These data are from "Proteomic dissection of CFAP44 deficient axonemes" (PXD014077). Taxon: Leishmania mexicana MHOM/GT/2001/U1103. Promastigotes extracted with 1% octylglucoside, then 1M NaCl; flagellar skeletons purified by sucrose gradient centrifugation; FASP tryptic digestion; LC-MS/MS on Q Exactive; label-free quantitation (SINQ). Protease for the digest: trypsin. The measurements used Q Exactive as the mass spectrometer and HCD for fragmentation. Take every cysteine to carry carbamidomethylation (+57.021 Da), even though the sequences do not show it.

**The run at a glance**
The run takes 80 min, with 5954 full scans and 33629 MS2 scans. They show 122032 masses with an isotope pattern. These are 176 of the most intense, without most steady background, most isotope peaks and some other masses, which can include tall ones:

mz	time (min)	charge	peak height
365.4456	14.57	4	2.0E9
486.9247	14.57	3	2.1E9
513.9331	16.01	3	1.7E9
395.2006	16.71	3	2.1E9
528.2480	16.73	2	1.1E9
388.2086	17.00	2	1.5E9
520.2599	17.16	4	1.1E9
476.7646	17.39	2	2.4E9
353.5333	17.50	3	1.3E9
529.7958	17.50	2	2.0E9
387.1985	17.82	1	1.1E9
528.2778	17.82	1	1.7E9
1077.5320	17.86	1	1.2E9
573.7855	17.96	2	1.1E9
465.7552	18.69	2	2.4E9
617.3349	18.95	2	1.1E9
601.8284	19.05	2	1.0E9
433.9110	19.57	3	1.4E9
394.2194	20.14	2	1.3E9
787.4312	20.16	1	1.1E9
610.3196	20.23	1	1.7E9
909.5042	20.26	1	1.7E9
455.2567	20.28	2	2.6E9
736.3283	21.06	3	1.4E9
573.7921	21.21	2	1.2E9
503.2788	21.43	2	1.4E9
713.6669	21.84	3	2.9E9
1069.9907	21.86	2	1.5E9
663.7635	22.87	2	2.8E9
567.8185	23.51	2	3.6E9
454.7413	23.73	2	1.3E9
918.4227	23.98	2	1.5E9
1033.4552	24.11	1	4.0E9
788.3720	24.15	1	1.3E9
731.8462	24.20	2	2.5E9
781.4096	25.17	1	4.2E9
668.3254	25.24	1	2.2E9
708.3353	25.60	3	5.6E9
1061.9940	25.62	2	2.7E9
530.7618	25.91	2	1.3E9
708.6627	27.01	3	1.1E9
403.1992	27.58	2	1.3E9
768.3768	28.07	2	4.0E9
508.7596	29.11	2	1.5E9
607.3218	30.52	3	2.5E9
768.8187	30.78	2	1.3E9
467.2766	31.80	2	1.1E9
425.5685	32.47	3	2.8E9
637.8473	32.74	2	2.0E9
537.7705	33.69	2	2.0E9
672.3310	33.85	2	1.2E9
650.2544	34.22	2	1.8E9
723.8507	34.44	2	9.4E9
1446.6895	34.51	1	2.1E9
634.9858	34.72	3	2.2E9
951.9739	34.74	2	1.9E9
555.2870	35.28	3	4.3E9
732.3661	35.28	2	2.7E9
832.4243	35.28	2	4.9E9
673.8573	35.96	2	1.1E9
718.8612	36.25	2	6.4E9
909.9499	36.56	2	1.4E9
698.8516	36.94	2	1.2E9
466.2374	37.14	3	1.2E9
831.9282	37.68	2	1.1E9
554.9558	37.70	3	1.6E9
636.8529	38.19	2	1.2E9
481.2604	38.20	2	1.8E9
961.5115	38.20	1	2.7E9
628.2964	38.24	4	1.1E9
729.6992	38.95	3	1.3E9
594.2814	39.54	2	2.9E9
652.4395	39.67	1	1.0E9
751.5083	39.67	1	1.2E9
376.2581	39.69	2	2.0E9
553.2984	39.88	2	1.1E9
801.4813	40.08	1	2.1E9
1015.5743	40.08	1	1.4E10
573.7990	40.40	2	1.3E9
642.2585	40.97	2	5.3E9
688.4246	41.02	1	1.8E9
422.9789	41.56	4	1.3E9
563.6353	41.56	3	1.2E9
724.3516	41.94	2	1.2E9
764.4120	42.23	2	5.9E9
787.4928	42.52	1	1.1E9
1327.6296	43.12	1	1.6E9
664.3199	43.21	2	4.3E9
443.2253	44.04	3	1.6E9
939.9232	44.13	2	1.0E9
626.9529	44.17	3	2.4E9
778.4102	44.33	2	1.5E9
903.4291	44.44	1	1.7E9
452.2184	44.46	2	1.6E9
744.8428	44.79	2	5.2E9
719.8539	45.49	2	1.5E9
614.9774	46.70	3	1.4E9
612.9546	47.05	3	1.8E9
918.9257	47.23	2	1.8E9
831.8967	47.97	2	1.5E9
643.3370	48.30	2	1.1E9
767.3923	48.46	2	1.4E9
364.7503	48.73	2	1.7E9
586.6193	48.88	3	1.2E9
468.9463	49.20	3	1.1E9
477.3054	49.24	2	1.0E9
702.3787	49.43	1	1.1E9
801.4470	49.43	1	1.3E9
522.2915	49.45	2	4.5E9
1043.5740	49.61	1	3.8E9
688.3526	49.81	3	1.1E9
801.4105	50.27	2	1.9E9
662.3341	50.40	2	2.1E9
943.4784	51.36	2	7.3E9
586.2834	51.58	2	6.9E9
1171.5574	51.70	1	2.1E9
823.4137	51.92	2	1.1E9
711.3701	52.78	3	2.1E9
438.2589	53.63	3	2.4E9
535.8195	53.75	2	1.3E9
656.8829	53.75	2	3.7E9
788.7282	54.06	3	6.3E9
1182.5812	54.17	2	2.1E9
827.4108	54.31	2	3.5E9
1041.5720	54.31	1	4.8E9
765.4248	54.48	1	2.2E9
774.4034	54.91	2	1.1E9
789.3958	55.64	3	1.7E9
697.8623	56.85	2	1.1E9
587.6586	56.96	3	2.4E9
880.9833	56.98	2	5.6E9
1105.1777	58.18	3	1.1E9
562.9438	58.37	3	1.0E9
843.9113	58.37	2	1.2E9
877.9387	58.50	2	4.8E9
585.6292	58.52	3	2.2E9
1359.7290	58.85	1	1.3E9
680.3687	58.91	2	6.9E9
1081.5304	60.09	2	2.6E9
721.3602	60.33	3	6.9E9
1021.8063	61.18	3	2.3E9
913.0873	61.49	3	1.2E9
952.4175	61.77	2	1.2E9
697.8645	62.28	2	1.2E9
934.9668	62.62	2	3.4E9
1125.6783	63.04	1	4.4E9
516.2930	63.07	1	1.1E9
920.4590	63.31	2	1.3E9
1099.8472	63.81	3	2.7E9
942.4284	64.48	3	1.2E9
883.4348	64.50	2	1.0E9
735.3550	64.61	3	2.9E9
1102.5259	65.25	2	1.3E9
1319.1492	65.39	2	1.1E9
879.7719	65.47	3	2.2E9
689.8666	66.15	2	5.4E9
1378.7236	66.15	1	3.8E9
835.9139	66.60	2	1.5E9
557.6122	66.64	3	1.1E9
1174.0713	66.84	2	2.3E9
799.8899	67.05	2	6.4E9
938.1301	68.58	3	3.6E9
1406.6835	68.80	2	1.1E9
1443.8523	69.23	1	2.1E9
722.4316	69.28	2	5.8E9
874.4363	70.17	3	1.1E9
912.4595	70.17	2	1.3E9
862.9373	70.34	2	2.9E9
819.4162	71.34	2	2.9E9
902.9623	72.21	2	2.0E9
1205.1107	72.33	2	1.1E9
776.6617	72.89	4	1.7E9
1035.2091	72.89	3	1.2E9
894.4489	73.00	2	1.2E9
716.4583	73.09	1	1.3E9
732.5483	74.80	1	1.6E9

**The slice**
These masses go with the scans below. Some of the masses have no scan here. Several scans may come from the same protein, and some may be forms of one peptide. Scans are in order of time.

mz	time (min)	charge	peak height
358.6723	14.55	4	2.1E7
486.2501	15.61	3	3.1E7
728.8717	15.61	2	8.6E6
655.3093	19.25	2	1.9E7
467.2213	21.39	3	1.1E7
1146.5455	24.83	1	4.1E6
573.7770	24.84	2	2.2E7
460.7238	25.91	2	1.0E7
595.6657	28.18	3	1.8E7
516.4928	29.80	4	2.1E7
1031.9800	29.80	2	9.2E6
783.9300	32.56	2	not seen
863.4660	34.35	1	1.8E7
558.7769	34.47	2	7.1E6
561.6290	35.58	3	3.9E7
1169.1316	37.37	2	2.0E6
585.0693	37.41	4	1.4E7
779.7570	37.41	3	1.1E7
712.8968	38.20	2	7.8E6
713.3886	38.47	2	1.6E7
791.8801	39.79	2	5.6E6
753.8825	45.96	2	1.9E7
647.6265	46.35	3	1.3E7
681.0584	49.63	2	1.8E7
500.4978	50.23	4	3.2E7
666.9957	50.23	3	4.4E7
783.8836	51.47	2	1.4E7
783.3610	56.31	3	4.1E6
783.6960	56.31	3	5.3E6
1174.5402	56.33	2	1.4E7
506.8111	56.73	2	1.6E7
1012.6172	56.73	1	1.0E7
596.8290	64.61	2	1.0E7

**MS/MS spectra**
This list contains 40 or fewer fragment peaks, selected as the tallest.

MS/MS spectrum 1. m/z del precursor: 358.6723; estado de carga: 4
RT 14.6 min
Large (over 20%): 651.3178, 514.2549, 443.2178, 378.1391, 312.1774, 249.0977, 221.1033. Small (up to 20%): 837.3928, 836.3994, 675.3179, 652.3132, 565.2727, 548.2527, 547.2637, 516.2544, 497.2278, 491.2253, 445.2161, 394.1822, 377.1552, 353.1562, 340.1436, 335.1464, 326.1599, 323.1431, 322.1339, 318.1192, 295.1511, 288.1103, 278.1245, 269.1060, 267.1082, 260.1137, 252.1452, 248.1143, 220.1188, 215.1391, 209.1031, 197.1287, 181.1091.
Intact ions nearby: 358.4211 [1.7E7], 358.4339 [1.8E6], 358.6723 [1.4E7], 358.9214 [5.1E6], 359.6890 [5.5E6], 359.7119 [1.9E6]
Assignment: SQHELGQHAMHR as its M+1 isotope
ID confidence: 98%
From: Mitochondrial processing peptidase, beta subunit,putative,metallo-peptidase, Clan ME, Family M16 (LMXM_34_1380, E9B617)
Peak identities:
181.1091 internal HA-CO
209.1031 internal HA
249.0977 internal HE-H2O
267.1082 internal HE
269.1060 internal MH
295.1511 y2-NH3
312.1774 y2
323.1431 internal GQH
326.1599 y5(2+)
335.1464 b3-H2O
340.1436 internal HAM
353.1562 b3
394.1822 internal GQHA
443.2178 y3
497.2278 y4-NH3
514.2549 y4
651.3178 y5
836.3994 y7

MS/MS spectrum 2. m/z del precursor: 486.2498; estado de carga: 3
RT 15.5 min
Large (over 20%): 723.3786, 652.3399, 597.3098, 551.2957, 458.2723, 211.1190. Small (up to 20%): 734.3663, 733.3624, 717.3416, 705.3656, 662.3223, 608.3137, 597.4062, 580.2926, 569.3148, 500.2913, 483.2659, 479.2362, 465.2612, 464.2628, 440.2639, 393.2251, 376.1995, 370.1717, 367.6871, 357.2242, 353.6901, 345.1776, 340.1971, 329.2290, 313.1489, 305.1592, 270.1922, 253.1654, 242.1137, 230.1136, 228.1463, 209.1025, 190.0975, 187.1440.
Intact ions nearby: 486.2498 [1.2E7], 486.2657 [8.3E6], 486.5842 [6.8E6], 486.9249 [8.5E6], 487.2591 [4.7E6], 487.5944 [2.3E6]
Assignment: ARPASNHATSAAFR
ID confidence: 99%
From: Mitochondrial processing peptidase, beta subunit,putative,metallo-peptidase, Clan ME, Family M16 (LMXM_34_1380, E9B617)
Peak identities:
209.1025 internal HA
211.1190 b2-NH3
228.1463 b2
230.1136 internal SAA
305.1592 y2-NH3
367.6871 b7(2+)
370.1717 internal PASN
376.1995 y3-NH3
393.2251 y3
464.2628 y4
465.2612 b5-H2O
479.2362 y9-NH3(2+)
483.2659 b5
551.2957 y5
569.3148 a6
580.2926 b6-NH3
597.3098 b6
652.3399 y6
705.3656 y7-H2O
717.3416 b7-NH3
723.3786 y7
734.3663 b7

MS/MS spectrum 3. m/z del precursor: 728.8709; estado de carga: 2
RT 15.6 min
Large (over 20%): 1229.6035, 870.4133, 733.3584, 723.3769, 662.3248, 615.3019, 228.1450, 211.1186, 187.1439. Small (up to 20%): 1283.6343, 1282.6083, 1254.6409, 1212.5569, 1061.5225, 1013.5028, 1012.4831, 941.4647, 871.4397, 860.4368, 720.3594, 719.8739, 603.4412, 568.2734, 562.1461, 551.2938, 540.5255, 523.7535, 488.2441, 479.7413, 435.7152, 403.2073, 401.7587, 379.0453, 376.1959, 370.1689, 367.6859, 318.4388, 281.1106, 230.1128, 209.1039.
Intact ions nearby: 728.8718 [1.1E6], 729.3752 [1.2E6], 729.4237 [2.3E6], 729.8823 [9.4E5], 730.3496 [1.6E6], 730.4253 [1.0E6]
The same neutral mass as scan 2, at another charge and at about the same time. The peaks in common include scan 2's b2, b7(2+), y5 and y7.
Assignment: ARPASNHATSAAFR
ID confidence: 99%
From: Mitochondrial processing peptidase, beta subunit,putative,metallo-peptidase, Clan ME, Family M16 (LMXM_34_1380, E9B617)
Peak identities:
209.1039 internal HA
211.1186 b2-NH3
228.1450 b2
230.1128 internal SAA
367.6859 b7(2+)
370.1689 internal PASN
376.1959 y3-NH3
403.2073 b8(2+)
488.2441 b10-H2O(2+)
523.7535 b11-H2O(2+)
551.2938 y5
568.2734 b12(2+)
615.3019 y12(2+)
719.8739 parent-H2O(2+)
720.3594 parent-NH3(2+)
723.3769 y7
860.4368 y8
1061.5225 y10
1212.5569 y12-NH3
1229.6035 y12
1282.6083 b13

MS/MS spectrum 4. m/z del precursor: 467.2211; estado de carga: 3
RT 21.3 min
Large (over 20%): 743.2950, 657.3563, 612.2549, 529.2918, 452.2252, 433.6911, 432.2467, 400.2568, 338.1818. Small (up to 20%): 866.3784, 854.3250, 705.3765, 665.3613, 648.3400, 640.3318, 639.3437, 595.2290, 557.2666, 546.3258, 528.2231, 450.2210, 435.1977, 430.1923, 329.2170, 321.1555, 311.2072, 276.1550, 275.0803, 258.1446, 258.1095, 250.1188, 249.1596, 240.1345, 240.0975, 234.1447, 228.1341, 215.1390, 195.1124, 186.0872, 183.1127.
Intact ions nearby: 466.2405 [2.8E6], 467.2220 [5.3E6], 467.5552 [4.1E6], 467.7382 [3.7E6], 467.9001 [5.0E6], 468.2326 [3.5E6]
Assignment: KVTAEQMCNYR
ID confidence: 99%
From: Mitochondrial processing peptidase, beta subunit,putative,metallo-peptidase, Clan ME, Family M16 (LMXM_34_1380, E9B617)
Peak identities:
240.0975 internal EQ-H2O
258.1095 internal EQ
275.0803 internal CN
311.2072 b3-H2O
321.1555 y2-NH3
329.2170 b3
338.1818 y2
400.2568 b4
430.1923 internal TAEQ
435.1977 y3-NH3
452.2252 y3
529.2918 b5
595.2290 y4-NH3
612.2549 y4
639.3437 b6-H2O
640.3318 b6-NH3
657.3563 b6
743.2950 y5
854.3250 y6-NH3

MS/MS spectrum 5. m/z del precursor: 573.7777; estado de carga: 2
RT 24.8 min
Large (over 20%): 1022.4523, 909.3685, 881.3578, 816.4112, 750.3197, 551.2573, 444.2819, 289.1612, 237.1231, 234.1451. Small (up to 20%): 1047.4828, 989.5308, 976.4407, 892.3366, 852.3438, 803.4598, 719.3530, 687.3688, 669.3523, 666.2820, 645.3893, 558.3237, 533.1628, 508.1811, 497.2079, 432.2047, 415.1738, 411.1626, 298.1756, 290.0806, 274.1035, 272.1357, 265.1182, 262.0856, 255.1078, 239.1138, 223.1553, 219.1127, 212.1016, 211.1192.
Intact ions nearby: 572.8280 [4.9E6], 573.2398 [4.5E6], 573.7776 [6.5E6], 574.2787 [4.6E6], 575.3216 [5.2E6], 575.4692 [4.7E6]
Assignment: VACEENPLSK
ID confidence: 99%
From: Mitochondrial processing peptidase, beta subunit,putative,metallo-peptidase, Clan ME, Family M16 (LMXM_34_1380, E9B617)
Peak identities:
234.1451 y2
298.1756 internal PLS
444.2819 y4
533.1628 internal CEEN
558.3237 y5
669.3523 y6-H2O
687.3688 y6
816.4112 y7
976.4407 y8
1047.4828 y9
Another precursor seems to contribute: ATNGDTHLGGEDFDNR/3 at m/z 573.59, with y2 289.1612, y4 551.2573, y5 666.2820, y7 852.3438, y8 909.3685, y9 1022.4523

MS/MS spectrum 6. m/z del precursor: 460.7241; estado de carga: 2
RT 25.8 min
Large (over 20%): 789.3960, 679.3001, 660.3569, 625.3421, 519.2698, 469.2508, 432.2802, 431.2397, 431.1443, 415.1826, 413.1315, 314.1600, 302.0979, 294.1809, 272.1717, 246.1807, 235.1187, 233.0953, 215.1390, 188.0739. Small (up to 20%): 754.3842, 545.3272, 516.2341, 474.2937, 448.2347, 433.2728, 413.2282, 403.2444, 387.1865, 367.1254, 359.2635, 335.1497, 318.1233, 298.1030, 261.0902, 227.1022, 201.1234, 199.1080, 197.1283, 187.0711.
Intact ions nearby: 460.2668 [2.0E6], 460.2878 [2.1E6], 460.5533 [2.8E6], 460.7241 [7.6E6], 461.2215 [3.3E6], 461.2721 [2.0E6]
Assignment: MEDADIVK
ID confidence: 99%
From: Mitochondrial processing peptidase, beta subunit,putative,metallo-peptidase, Clan ME, Family M16 (LMXM_34_1380, E9B617)
Peak identities:
233.0953 a2
246.1807 y2
261.0902 b2
359.2635 y3
474.2937 y4
545.3272 y5
660.3569 y6
789.3960 y7

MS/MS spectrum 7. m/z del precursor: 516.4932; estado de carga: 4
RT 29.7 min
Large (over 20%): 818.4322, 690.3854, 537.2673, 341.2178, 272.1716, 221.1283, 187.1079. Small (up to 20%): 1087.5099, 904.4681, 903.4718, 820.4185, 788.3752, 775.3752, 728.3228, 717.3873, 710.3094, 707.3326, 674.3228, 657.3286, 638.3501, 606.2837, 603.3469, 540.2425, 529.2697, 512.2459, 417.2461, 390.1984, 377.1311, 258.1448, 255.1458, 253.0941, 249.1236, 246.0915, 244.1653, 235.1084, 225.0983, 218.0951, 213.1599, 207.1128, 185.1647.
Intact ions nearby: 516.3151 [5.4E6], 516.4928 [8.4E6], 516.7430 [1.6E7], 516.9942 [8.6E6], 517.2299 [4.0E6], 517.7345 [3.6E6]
Assignment: TFSSLDHSTPTNTHFNEK
ID confidence: 90%
From: Mitochondrial processing peptidase, beta subunit,putative,metallo-peptidase, Clan ME, Family M16 (LMXM_34_1380, E9B617)
Peak identities:
221.1283 a2
249.1236 b2
258.1448 y2-H2O
390.1984 y3
537.2673 y4
674.3228 y5
775.3752 y6
1087.5099 y9

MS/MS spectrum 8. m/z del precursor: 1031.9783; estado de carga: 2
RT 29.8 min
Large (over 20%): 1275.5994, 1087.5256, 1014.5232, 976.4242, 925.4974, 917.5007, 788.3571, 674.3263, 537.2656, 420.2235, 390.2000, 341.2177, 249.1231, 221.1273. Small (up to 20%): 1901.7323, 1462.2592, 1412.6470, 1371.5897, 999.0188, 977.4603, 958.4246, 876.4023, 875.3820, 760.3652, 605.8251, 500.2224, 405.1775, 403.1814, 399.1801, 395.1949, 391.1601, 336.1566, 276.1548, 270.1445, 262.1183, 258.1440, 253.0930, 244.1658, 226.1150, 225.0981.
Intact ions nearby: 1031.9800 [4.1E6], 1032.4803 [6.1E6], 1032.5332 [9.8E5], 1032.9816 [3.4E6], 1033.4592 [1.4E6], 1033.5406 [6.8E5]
The same neutral mass as scan 7, at another charge and at about the same time. Recurring here: scan 7's b2, y3, y4, y5 and y9.
Assignment: TFSSLDHSTPTNTHFNEK
ID confidence: 99%
From: Mitochondrial processing peptidase, beta subunit,putative,metallo-peptidase, Clan ME, Family M16 (LMXM_34_1380, E9B617)
Peak identities:
221.1273 a2
225.0981 internal HS
249.1231 b2
253.0930 internal DH
258.1440 y2-H2O
262.1183 internal FN
276.1548 y2
336.1566 b3
390.2000 y3
391.1601 internal FNE
399.1801 internal HFN
403.1814 internal SSLD
405.1775 b4-H2O
500.2224 internal NTHF
537.2656 y4
674.3263 y5
760.3652 a7
788.3571 b7
875.3820 b8
958.4246 b9-H2O
976.4242 b9
1087.5256 y9
1275.5994 y11
1412.6470 y12

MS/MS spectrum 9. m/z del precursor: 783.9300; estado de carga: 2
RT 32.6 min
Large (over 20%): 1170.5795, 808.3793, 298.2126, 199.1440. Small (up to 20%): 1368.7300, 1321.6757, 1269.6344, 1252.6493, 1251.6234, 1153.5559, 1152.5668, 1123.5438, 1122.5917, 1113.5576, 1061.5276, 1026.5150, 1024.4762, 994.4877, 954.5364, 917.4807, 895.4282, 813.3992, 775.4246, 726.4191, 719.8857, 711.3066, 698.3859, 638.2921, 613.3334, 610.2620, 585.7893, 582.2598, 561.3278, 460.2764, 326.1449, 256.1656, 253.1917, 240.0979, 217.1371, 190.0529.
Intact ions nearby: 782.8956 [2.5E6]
Assignment: VVVVGSGGVDHTALEK
ID confidence: 99%
From: Mitochondrial processing peptidase, beta subunit,putative,metallo-peptidase, Clan ME, Family M16 (LMXM_34_1380, E9B617)
Peak identities:
199.1440 b2
256.1656 internal VVG
298.2126 b3
460.2764 y4
561.3278 y5
585.7893 y12(2+)
698.3859 y6
775.4246 parent-NH3(2+)
813.3992 y7
1026.5150 y10
1113.5576 y11
1152.5668 y12-H2O
1153.5559 y12-NH3
1170.5795 y12
1251.6234 y13-H2O
1269.6344 y13
1368.7300 y14

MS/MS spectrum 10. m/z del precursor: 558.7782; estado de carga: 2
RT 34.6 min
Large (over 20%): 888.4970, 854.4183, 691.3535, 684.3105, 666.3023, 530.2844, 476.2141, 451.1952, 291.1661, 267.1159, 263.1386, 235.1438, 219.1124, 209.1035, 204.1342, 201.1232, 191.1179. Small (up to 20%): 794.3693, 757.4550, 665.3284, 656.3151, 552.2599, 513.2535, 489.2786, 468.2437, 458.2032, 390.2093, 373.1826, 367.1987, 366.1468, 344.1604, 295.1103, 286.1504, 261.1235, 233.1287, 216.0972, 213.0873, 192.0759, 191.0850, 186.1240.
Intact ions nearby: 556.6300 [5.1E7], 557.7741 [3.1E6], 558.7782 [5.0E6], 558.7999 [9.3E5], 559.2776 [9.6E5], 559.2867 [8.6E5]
Assignment: YVYMAVSQR
ID confidence: 99%
From: Amidinotransferase (LMXM_33_3470, E9B5D6)
Peak identities:
235.1438 a2
263.1386 b2
286.1504 y2-NH3
366.1468 internal YMA
373.1826 y3-NH3
390.2093 y3
468.2437 y8-H2O(2+)
489.2786 y4
691.3535 y6
854.4183 y7

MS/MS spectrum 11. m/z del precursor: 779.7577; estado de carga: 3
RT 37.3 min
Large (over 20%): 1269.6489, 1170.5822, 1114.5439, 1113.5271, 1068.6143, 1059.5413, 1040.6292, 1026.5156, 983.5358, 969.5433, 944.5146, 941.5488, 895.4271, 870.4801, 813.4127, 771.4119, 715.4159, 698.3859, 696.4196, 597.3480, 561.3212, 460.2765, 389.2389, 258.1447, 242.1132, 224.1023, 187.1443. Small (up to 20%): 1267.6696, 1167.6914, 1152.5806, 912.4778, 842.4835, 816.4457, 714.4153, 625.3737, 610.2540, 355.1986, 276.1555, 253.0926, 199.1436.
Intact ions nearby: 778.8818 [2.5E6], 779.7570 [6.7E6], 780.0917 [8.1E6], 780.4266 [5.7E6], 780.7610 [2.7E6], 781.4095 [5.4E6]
Against scan 9, this peptide measures about 770.41 Da heavier. Recurring here: scan 9's y4, y5, y6, y7, y10, y12 and y13. Moved by the same mass: that scan's b2 to 969.5433 (b10 here), b3 to 1068.6143 (b11 here).
Assignment: ASTLAGNRVVVVGSGGVDHTALEK
ID confidence: 99%
From: Mitochondrial processing peptidase, beta subunit,putative,metallo-peptidase, Clan ME, Family M16 (LMXM_34_1380, E9B617)
Peak identities:
199.1436 internal VV
242.1132 b3-H2O
253.0926 internal DH
258.1447 y2-H2O
276.1555 y2
355.1986 b4-H2O
389.2389 y3
460.2765 y4
561.3212 y5
698.3859 y6
771.4119 b8
813.4127 y7
842.4835 a9
870.4801 b9
912.4778 y8
941.5488 a10
969.5433 b10
1026.5156 y10
1068.6143 b11
1152.5806 y12-H2O
1167.6914 b12
1170.5822 y12
1269.6489 y13

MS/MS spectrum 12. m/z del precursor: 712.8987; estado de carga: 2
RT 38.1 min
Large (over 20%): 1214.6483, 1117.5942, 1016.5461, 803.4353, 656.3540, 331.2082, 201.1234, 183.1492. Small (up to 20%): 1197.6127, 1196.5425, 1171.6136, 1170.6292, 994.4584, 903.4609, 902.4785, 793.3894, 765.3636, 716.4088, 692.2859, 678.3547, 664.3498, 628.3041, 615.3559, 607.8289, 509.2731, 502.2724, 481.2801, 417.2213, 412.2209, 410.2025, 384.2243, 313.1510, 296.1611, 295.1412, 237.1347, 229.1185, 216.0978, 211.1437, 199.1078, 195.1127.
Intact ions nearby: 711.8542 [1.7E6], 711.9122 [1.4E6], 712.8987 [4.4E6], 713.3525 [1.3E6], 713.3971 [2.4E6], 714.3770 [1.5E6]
Assignment: IPPTNVSTLGNGVR
ID confidence: 99%
From: Mitochondrial processing peptidase, beta subunit,putative,metallo-peptidase, Clan ME, Family M16 (LMXM_34_1380, E9B617)
Peak identities:
183.1492 a2
195.1127 internal PP
199.1078 internal PT
211.1437 b2
216.0978 internal TN
295.1412 internal PTN-H2O
296.1611 internal PPT
313.1510 internal PTN
331.2082 y3
410.2025 internal PPTN
412.2209 internal PTNV
502.2724 y5
509.2731 internal PPTNV
607.8289 y12(2+)
615.3559 y6
656.3540 y13(2+)
716.4088 y7
803.4353 y8
1016.5461 y10
1117.5942 y11
1197.6127 y12-NH3
1214.6483 y12

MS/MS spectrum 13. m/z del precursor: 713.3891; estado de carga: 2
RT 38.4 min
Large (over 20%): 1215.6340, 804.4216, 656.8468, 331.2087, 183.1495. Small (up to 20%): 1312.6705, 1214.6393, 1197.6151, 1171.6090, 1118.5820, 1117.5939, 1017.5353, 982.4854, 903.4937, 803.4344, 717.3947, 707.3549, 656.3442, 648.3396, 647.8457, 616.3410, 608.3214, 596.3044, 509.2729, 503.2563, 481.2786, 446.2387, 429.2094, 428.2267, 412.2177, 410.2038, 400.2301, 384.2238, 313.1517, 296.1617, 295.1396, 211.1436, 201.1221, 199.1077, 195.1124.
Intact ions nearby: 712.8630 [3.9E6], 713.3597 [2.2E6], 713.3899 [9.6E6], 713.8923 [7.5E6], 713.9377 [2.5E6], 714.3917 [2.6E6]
Relative to scan 12, the neutral mass is about 0.98 Da heavier. The peaks in common include scan 12's b2 and y3. Moved by the same mass: that scan's y5 to 503.2563, y6 to 616.3410, y7 to 717.3947, y8 to 804.4216, y10 to 1017.5353.
Assignment: IPPTNVSTLGN[Deamidated]GVR
ID confidence: 99%
From: Mitochondrial processing peptidase, beta subunit,putative,metallo-peptidase, Clan ME, Family M16 (LMXM_34_1380, E9B617)
Peak identities:
183.1495 a2
195.1124 internal PP
199.1077 internal PT
211.1436 b2
295.1396 internal PTN-H2O
296.1617 internal PPT
313.1517 internal PTN
331.2087 y3
410.2038 internal PPTN
412.2177 internal PTNV
428.2267 y4-H2O
429.2094 y4-NH3
446.2387 y4
503.2563 y5
509.2729 y10(2+)
596.3044 internal PPTNVS
608.3214 y12(2+)
616.3410 y6
647.8457 y13-H2O(2+)
648.3396 y13-NH3(2+)
656.8468 y13(2+)
717.3947 y7
804.4216 y8
903.4937 y9
1017.5353 y10
1118.5820 y11
1197.6151 y12-H2O
1215.6340 y12

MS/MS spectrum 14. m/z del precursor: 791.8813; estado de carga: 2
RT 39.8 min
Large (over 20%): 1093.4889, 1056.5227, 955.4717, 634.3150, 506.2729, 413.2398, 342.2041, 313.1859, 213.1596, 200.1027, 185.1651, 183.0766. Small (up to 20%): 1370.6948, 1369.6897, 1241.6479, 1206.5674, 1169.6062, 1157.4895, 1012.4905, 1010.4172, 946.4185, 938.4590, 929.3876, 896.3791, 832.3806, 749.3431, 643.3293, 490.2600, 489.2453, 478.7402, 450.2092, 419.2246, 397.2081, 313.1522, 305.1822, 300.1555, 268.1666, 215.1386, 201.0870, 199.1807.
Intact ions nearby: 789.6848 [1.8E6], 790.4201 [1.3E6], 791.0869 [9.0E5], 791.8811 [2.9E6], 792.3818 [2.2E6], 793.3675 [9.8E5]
Assignment: AQLLFNM[Oxidation]DGSANSAK
ID confidence: 99%
From: Mitochondrial processing peptidase, beta subunit,putative,metallo-peptidase, Clan ME, Family M16 (LMXM_34_1380, E9B617)
Peak identities:
183.0766 b2-NH3
200.1027 b2
305.1822 y3
313.1859 b3
419.2246 y4
490.2600 y5
634.3150 y7
749.3431 y8
832.3806 y9-CH4SO
896.3791 y9
946.4185 y10-CH4SO
1010.4172 y10
1093.4889 b10
1157.4895 y11
1206.5674 y12-CH4SO

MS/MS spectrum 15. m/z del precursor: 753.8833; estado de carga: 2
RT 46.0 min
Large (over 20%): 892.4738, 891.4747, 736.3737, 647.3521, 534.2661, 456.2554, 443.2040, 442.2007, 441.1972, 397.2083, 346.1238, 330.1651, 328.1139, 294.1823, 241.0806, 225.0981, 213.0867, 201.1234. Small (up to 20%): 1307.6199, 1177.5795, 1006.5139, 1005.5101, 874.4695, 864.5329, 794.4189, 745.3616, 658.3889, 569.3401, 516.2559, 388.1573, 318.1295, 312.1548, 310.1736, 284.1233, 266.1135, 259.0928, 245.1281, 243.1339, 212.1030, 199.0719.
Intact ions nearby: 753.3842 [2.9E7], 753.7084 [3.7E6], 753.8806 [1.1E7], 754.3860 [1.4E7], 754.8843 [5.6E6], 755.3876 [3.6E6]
Assignment: SIETANPFLHSYK
ID confidence: 99%
From: Mitochondrial processing peptidase, beta subunit,putative,metallo-peptidase, Clan ME, Family M16 (LMXM_34_1380, E9B617)
Peak identities:
201.1234 b2
310.1736 y2
312.1548 b3-H2O
330.1651 b3
397.2083 y3
516.2559 y4-H2O
534.2661 y4
647.3521 y5
745.3616 parent-NH3(2+)
794.4189 y6
891.4747 y7
892.4738 y7 M+1
1005.5101 y8
1006.5139 y8 M+1

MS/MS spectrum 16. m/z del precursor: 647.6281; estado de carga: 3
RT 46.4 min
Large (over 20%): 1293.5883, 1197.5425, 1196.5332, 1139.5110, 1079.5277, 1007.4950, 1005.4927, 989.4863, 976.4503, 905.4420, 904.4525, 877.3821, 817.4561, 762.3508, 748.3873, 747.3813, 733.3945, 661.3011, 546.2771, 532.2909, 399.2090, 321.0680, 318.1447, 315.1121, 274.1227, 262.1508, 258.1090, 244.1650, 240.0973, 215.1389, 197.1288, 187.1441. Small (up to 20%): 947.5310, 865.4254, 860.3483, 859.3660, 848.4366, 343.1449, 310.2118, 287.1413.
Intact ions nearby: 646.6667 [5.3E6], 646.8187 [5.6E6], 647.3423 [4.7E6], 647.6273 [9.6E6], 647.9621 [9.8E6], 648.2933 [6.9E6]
Assignment: ITLCCPGYVDTDFHSR
ID confidence: 99%
From: Short chain dehydrogenase-like protein (LMXM_36_3410, E9ATC0)
Peak identities:
187.1441 a2
197.1288 b2-H2O
215.1389 b2
262.1508 y2
274.1227 internal LC
310.2118 b3-H2O
315.1121 internal CPG
318.1447 internal PGY
321.0680 internal CC
399.2090 y3
546.2771 y4
661.3011 y5
762.3508 y6
859.3660 y7-H2O
860.3483 y7-NH3
877.3821 y7
976.4503 y8
1139.5110 y9
1196.5332 y10
1197.5425 y10 M+1
1293.5883 y11

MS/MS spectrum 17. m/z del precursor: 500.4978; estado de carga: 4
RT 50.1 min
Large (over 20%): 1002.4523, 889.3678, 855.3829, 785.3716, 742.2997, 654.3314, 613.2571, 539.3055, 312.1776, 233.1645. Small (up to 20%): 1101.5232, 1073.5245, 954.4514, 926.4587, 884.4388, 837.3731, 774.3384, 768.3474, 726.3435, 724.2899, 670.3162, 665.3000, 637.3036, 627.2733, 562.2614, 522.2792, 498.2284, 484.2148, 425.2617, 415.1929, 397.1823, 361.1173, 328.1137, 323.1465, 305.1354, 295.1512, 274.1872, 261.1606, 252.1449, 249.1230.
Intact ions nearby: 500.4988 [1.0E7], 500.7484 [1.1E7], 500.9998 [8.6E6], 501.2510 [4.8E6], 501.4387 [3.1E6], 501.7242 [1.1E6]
Assignment: LFEERPDDLVMDNLHR
ID confidence: 99%
From: Mitochondrial processing peptidase, beta subunit,putative,metallo-peptidase, Clan ME, Family M16 (LMXM_34_1380, E9B617)
Peak identities:
233.1645 a2
261.1606 b2
295.1512 y2-NH3
312.1776 y2
328.1137 internal PDD
361.1173 internal MDN
397.1823 internal EER-H2O
415.1929 internal EER
425.2617 y3
484.2148 internal RPDD
498.2284 internal ERPD
522.2792 y4-NH3
539.3055 y4
562.2614 internal FEER
637.3036 y5-NH3
654.3314 y5
768.3474 y6-NH3
785.3716 y6
884.4388 y7
1002.4523 b8

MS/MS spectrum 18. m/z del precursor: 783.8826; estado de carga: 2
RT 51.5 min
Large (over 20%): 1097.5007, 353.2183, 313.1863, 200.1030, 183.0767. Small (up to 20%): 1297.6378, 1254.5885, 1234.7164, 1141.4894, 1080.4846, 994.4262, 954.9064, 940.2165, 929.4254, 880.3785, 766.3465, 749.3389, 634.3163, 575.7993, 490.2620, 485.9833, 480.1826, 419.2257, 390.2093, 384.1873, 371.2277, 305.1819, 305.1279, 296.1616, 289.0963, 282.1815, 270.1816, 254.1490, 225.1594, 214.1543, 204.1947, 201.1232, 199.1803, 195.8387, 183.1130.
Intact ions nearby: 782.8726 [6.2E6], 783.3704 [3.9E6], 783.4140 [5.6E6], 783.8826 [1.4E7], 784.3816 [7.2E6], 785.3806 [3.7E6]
Against scan 14, the neutral mass is about 16.00 Da lighter. Recurring here: scan 14's b2, b3, y3, y4, y5, y7 and y8. Moved by the same mass: that scan's y9 to 880.3785, y10 to 994.4262, y11 to 1141.4894.
Assignment: AQLLFNMDGSANSAK
ID confidence: 99%
From: Mitochondrial processing peptidase, beta subunit,putative,metallo-peptidase, Clan ME, Family M16 (LMXM_34_1380, E9B617)
Peak identities:
183.0767 b2-NH3
200.1030 b2
201.1232 y2-NH3
296.1616 b3-NH3
305.1819 y3
313.1863 b3
419.2257 y4
490.2620 y5
634.3163 y7
749.3389 y8
880.3785 y9
994.4262 y10
1141.4894 y11
1254.5885 y12

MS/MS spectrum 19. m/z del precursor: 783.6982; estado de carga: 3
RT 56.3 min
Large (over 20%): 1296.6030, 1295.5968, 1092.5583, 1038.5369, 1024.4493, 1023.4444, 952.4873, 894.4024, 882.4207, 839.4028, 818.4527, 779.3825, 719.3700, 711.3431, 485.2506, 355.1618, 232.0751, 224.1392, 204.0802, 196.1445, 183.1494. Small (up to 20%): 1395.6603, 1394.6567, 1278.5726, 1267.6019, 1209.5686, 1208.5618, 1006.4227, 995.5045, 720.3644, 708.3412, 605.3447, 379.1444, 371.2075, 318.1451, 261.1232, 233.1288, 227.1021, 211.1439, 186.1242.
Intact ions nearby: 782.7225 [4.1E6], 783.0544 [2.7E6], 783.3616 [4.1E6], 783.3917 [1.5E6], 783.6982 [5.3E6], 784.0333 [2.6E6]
Assignment: CAFDSTPYGVGTPLYGTEEGVK as its M+1 isotope
ID confidence: 90%
From: Mitochondrial processing peptidase, beta subunit,putative,metallo-peptidase, Clan ME, Family M16 (LMXM_34_1380, E9B617)
Peak identities:
204.0802 a2
232.0751 b2
379.1444 b3
882.4207 y8
995.5045 y9
1092.5583 y10

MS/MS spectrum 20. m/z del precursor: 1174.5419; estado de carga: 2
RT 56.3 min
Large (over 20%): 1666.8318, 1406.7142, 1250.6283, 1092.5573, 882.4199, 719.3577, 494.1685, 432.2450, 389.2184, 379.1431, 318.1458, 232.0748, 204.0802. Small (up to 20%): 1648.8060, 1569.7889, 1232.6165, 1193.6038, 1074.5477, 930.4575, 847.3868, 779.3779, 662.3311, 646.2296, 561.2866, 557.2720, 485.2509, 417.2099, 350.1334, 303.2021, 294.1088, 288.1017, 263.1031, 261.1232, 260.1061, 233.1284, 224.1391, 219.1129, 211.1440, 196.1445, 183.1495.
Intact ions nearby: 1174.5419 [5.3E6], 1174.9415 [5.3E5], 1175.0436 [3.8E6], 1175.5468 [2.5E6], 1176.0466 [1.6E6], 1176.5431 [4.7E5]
Assignment: CAFDSTPYGVGTPLYGTEEGVK
ID confidence: 99%
From: Mitochondrial processing peptidase, beta subunit,putative,metallo-peptidase, Clan ME, Family M16 (LMXM_34_1380, E9B617)
Peak identities:
183.1495 internal PL-CO
204.0802 a2
211.1440 internal PL
219.1129 internal AF
232.0748 b2
233.1284 internal PY-CO
261.1232 internal PY
263.1031 internal FD
303.2021 y3
318.1458 internal PYG
350.1334 internal FDS
379.1431 b3
417.2099 internal PYGV
432.2450 y4
494.1685 b4
561.2866 y5
662.3311 y6
719.3577 y7
882.4199 y8
1074.5477 y10-H2O
1092.5573 y10
1193.6038 y11
1232.6165 y12-H2O
1250.6283 y12
1406.7142 y14
1569.7889 y15
1648.8060 y16-H2O
1666.8318 y16

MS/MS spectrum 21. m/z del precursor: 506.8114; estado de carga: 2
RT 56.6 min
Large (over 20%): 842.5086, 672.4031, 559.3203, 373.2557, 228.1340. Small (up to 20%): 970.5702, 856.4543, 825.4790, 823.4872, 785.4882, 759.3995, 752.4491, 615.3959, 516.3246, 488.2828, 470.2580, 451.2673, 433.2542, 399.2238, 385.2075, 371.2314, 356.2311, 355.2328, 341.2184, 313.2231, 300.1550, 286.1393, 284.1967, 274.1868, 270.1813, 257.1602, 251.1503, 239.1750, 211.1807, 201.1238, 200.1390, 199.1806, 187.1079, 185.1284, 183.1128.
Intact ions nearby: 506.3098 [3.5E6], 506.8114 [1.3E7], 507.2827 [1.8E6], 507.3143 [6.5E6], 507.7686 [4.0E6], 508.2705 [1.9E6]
Assignment: AVGLLADVVR
ID confidence: 99%
From: Mitochondrial processing peptidase, beta subunit,putative,metallo-peptidase, Clan ME, Family M16 (LMXM_34_1380, E9B617)
Peak identities:
185.1284 internal LA
200.1390 a3
228.1340 b3
257.1602 y2-NH3
270.1813 internal VGL
274.1868 y2
284.1967 internal GLL
286.1393 internal ADV
300.1550 internal LAD
313.2231 a4
341.2184 b4
355.2328 internal GLLA
356.2311 y3-NH3
373.2557 y3
385.2075 internal ADVV
399.2238 internal LADV
488.2828 y4
559.3203 y5
672.4031 y6
785.4882 y7
825.4790 y8-NH3
842.5086 y8

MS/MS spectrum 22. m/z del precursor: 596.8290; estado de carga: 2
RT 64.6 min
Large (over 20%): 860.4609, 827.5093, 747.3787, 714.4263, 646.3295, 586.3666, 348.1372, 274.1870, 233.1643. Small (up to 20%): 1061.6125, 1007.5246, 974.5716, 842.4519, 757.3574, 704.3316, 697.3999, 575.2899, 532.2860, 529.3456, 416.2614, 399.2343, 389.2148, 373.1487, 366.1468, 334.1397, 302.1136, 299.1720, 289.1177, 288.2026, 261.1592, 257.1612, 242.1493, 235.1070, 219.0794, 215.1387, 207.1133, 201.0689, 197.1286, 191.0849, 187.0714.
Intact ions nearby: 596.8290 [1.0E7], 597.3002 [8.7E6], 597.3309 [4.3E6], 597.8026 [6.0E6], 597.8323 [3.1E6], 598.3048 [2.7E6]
Assignment: MSFLQGIQLR
ID confidence: 99%
From: Leucine-rich repeat protein (LMXM_36_6900, E9AUC6)
Peak identities:
191.0849 a2
201.0689 b2-H2O
219.0794 b2
288.2026 y2
299.1720 internal LQG
348.1372 b3-H2O
366.1468 b3
399.2343 y3-NH3
416.2614 y3
529.3456 y4
586.3666 y5
697.3999 y6-NH3
714.4263 y6
827.5093 y7
974.5716 y8
1061.6125 y9
Another precursor seems to contribute: DAFLTAWDVR/2 at m/z 597.30, with b2 187.0714, y2 274.1870, b3 334.1397, y3 389.2148, y4 575.2899, y5 646.3295, y6 747.3787, y7 860.4609, y8 1007.5246

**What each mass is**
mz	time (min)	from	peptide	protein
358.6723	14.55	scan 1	SQHELGQHAMHR as its M+1 isotope	Mitochondrial processing peptidase, beta subunit,putative,metallo-peptidase, Clan ME, Family M16 (E9B617)
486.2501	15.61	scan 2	ARPASNHATSAAFR	Mitochondrial processing peptidase, beta subunit,putative,metallo-peptidase, Clan ME, Family M16 (E9B617)
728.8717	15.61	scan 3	ARPASNHATSAAFR	Mitochondrial processing peptidase, beta subunit,putative,metallo-peptidase, Clan ME, Family M16 (E9B617)
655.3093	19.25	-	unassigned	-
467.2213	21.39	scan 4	KVTAEQMCNYR	Mitochondrial processing peptidase, beta subunit,putative,metallo-peptidase, Clan ME, Family M16 (E9B617)
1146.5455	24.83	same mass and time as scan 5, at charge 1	VACEENPLSK	Mitochondrial processing peptidase, beta subunit,putative,metallo-peptidase, Clan ME, Family M16 (E9B617)
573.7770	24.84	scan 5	VACEENPLSK	Mitochondrial processing peptidase, beta subunit,putative,metallo-peptidase, Clan ME, Family M16 (E9B617)
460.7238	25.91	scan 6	MEDADIVK	Mitochondrial processing peptidase, beta subunit,putative,metallo-peptidase, Clan ME, Family M16 (E9B617)
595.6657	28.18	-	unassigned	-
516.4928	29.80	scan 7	TFSSLDHSTPTNTHFNEK	Mitochondrial processing peptidase, beta subunit,putative,metallo-peptidase, Clan ME, Family M16 (E9B617)
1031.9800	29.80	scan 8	TFSSLDHSTPTNTHFNEK	Mitochondrial processing peptidase, beta subunit,putative,metallo-peptidase, Clan ME, Family M16 (E9B617)
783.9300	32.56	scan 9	VVVVGSGGVDHTALEK	Mitochondrial processing peptidase, beta subunit,putative,metallo-peptidase, Clan ME, Family M16 (E9B617)
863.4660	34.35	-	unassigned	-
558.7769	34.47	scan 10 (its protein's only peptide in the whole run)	YVYMAVSQR	Amidinotransferase (E9B5D6) (rests on one peptide)
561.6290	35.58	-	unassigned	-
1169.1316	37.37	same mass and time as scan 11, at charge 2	ASTLAGNRVVVVGSGGVDHTALEK	Mitochondrial processing peptidase, beta subunit,putative,metallo-peptidase, Clan ME, Family M16 (E9B617)
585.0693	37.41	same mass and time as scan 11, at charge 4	ASTLAGNRVVVVGSGGVDHTALEK	Mitochondrial processing peptidase, beta subunit,putative,metallo-peptidase, Clan ME, Family M16 (E9B617)
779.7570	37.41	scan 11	ASTLAGNRVVVVGSGGVDHTALEK	Mitochondrial processing peptidase, beta subunit,putative,metallo-peptidase, Clan ME, Family M16 (E9B617)
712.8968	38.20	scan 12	IPPTNVSTLGNGVR	Mitochondrial processing peptidase, beta subunit,putative,metallo-peptidase, Clan ME, Family M16 (E9B617)
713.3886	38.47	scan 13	IPPTNVSTLGN[Deamidated]GVR	Mitochondrial processing peptidase, beta subunit,putative,metallo-peptidase, Clan ME, Family M16 (E9B617)
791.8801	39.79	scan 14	AQLLFNM[Oxidation]DGSANSAK	Mitochondrial processing peptidase, beta subunit,putative,metallo-peptidase, Clan ME, Family M16 (E9B617)
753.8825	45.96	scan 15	SIETANPFLHSYK	Mitochondrial processing peptidase, beta subunit,putative,metallo-peptidase, Clan ME, Family M16 (E9B617)
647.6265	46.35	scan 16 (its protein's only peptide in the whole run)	ITLCCPGYVDTDFHSR	Short chain dehydrogenase-like protein (E9ATC0) (rests on one peptide)
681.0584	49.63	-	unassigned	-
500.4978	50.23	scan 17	LFEERPDDLVMDNLHR	Mitochondrial processing peptidase, beta subunit,putative,metallo-peptidase, Clan ME, Family M16 (E9B617)
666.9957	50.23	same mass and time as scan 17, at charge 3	LFEERPDDLVMDNLHR	Mitochondrial processing peptidase, beta subunit,putative,metallo-peptidase, Clan ME, Family M16 (E9B617)
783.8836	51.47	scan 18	AQLLFNMDGSANSAK	Mitochondrial processing peptidase, beta subunit,putative,metallo-peptidase, Clan ME, Family M16 (E9B617)
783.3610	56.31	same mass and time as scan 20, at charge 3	CAFDSTPYGVGTPLYGTEEGVK	Mitochondrial processing peptidase, beta subunit,putative,metallo-peptidase, Clan ME, Family M16 (E9B617)
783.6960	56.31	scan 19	CAFDSTPYGVGTPLYGTEEGVK as its M+1 isotope	Mitochondrial processing peptidase, beta subunit,putative,metallo-peptidase, Clan ME, Family M16 (E9B617)
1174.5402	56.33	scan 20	CAFDSTPYGVGTPLYGTEEGVK	Mitochondrial processing peptidase, beta subunit,putative,metallo-peptidase, Clan ME, Family M16 (E9B617)
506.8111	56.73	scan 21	AVGLLADVVR	Mitochondrial processing peptidase, beta subunit,putative,metallo-peptidase, Clan ME, Family M16 (E9B617)
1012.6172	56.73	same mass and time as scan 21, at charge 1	AVGLLADVVR	Mitochondrial processing peptidase, beta subunit,putative,metallo-peptidase, Clan ME, Family M16 (E9B617)
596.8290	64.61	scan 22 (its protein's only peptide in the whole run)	MSFLQGIQLR	Leucine-rich repeat protein (E9AUC6) (rests on one peptide)

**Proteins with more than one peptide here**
- Scans 1, 2, 3, 4, 5, 6, 7, 8, 9, 11, 12, 13, 14, 15, 17, 18, 19, 20 and 21: 14 peptides of Mitochondrial processing peptidase, beta subunit,putative,metallo-peptidase, Clan ME, Family M16 (LMXM_34_1380, E9B617). These scans cover residues 12-25, 31-54, 130-139, 143-150, 161-233, 305-316, 320-350 and 407-421 of its 490 residues.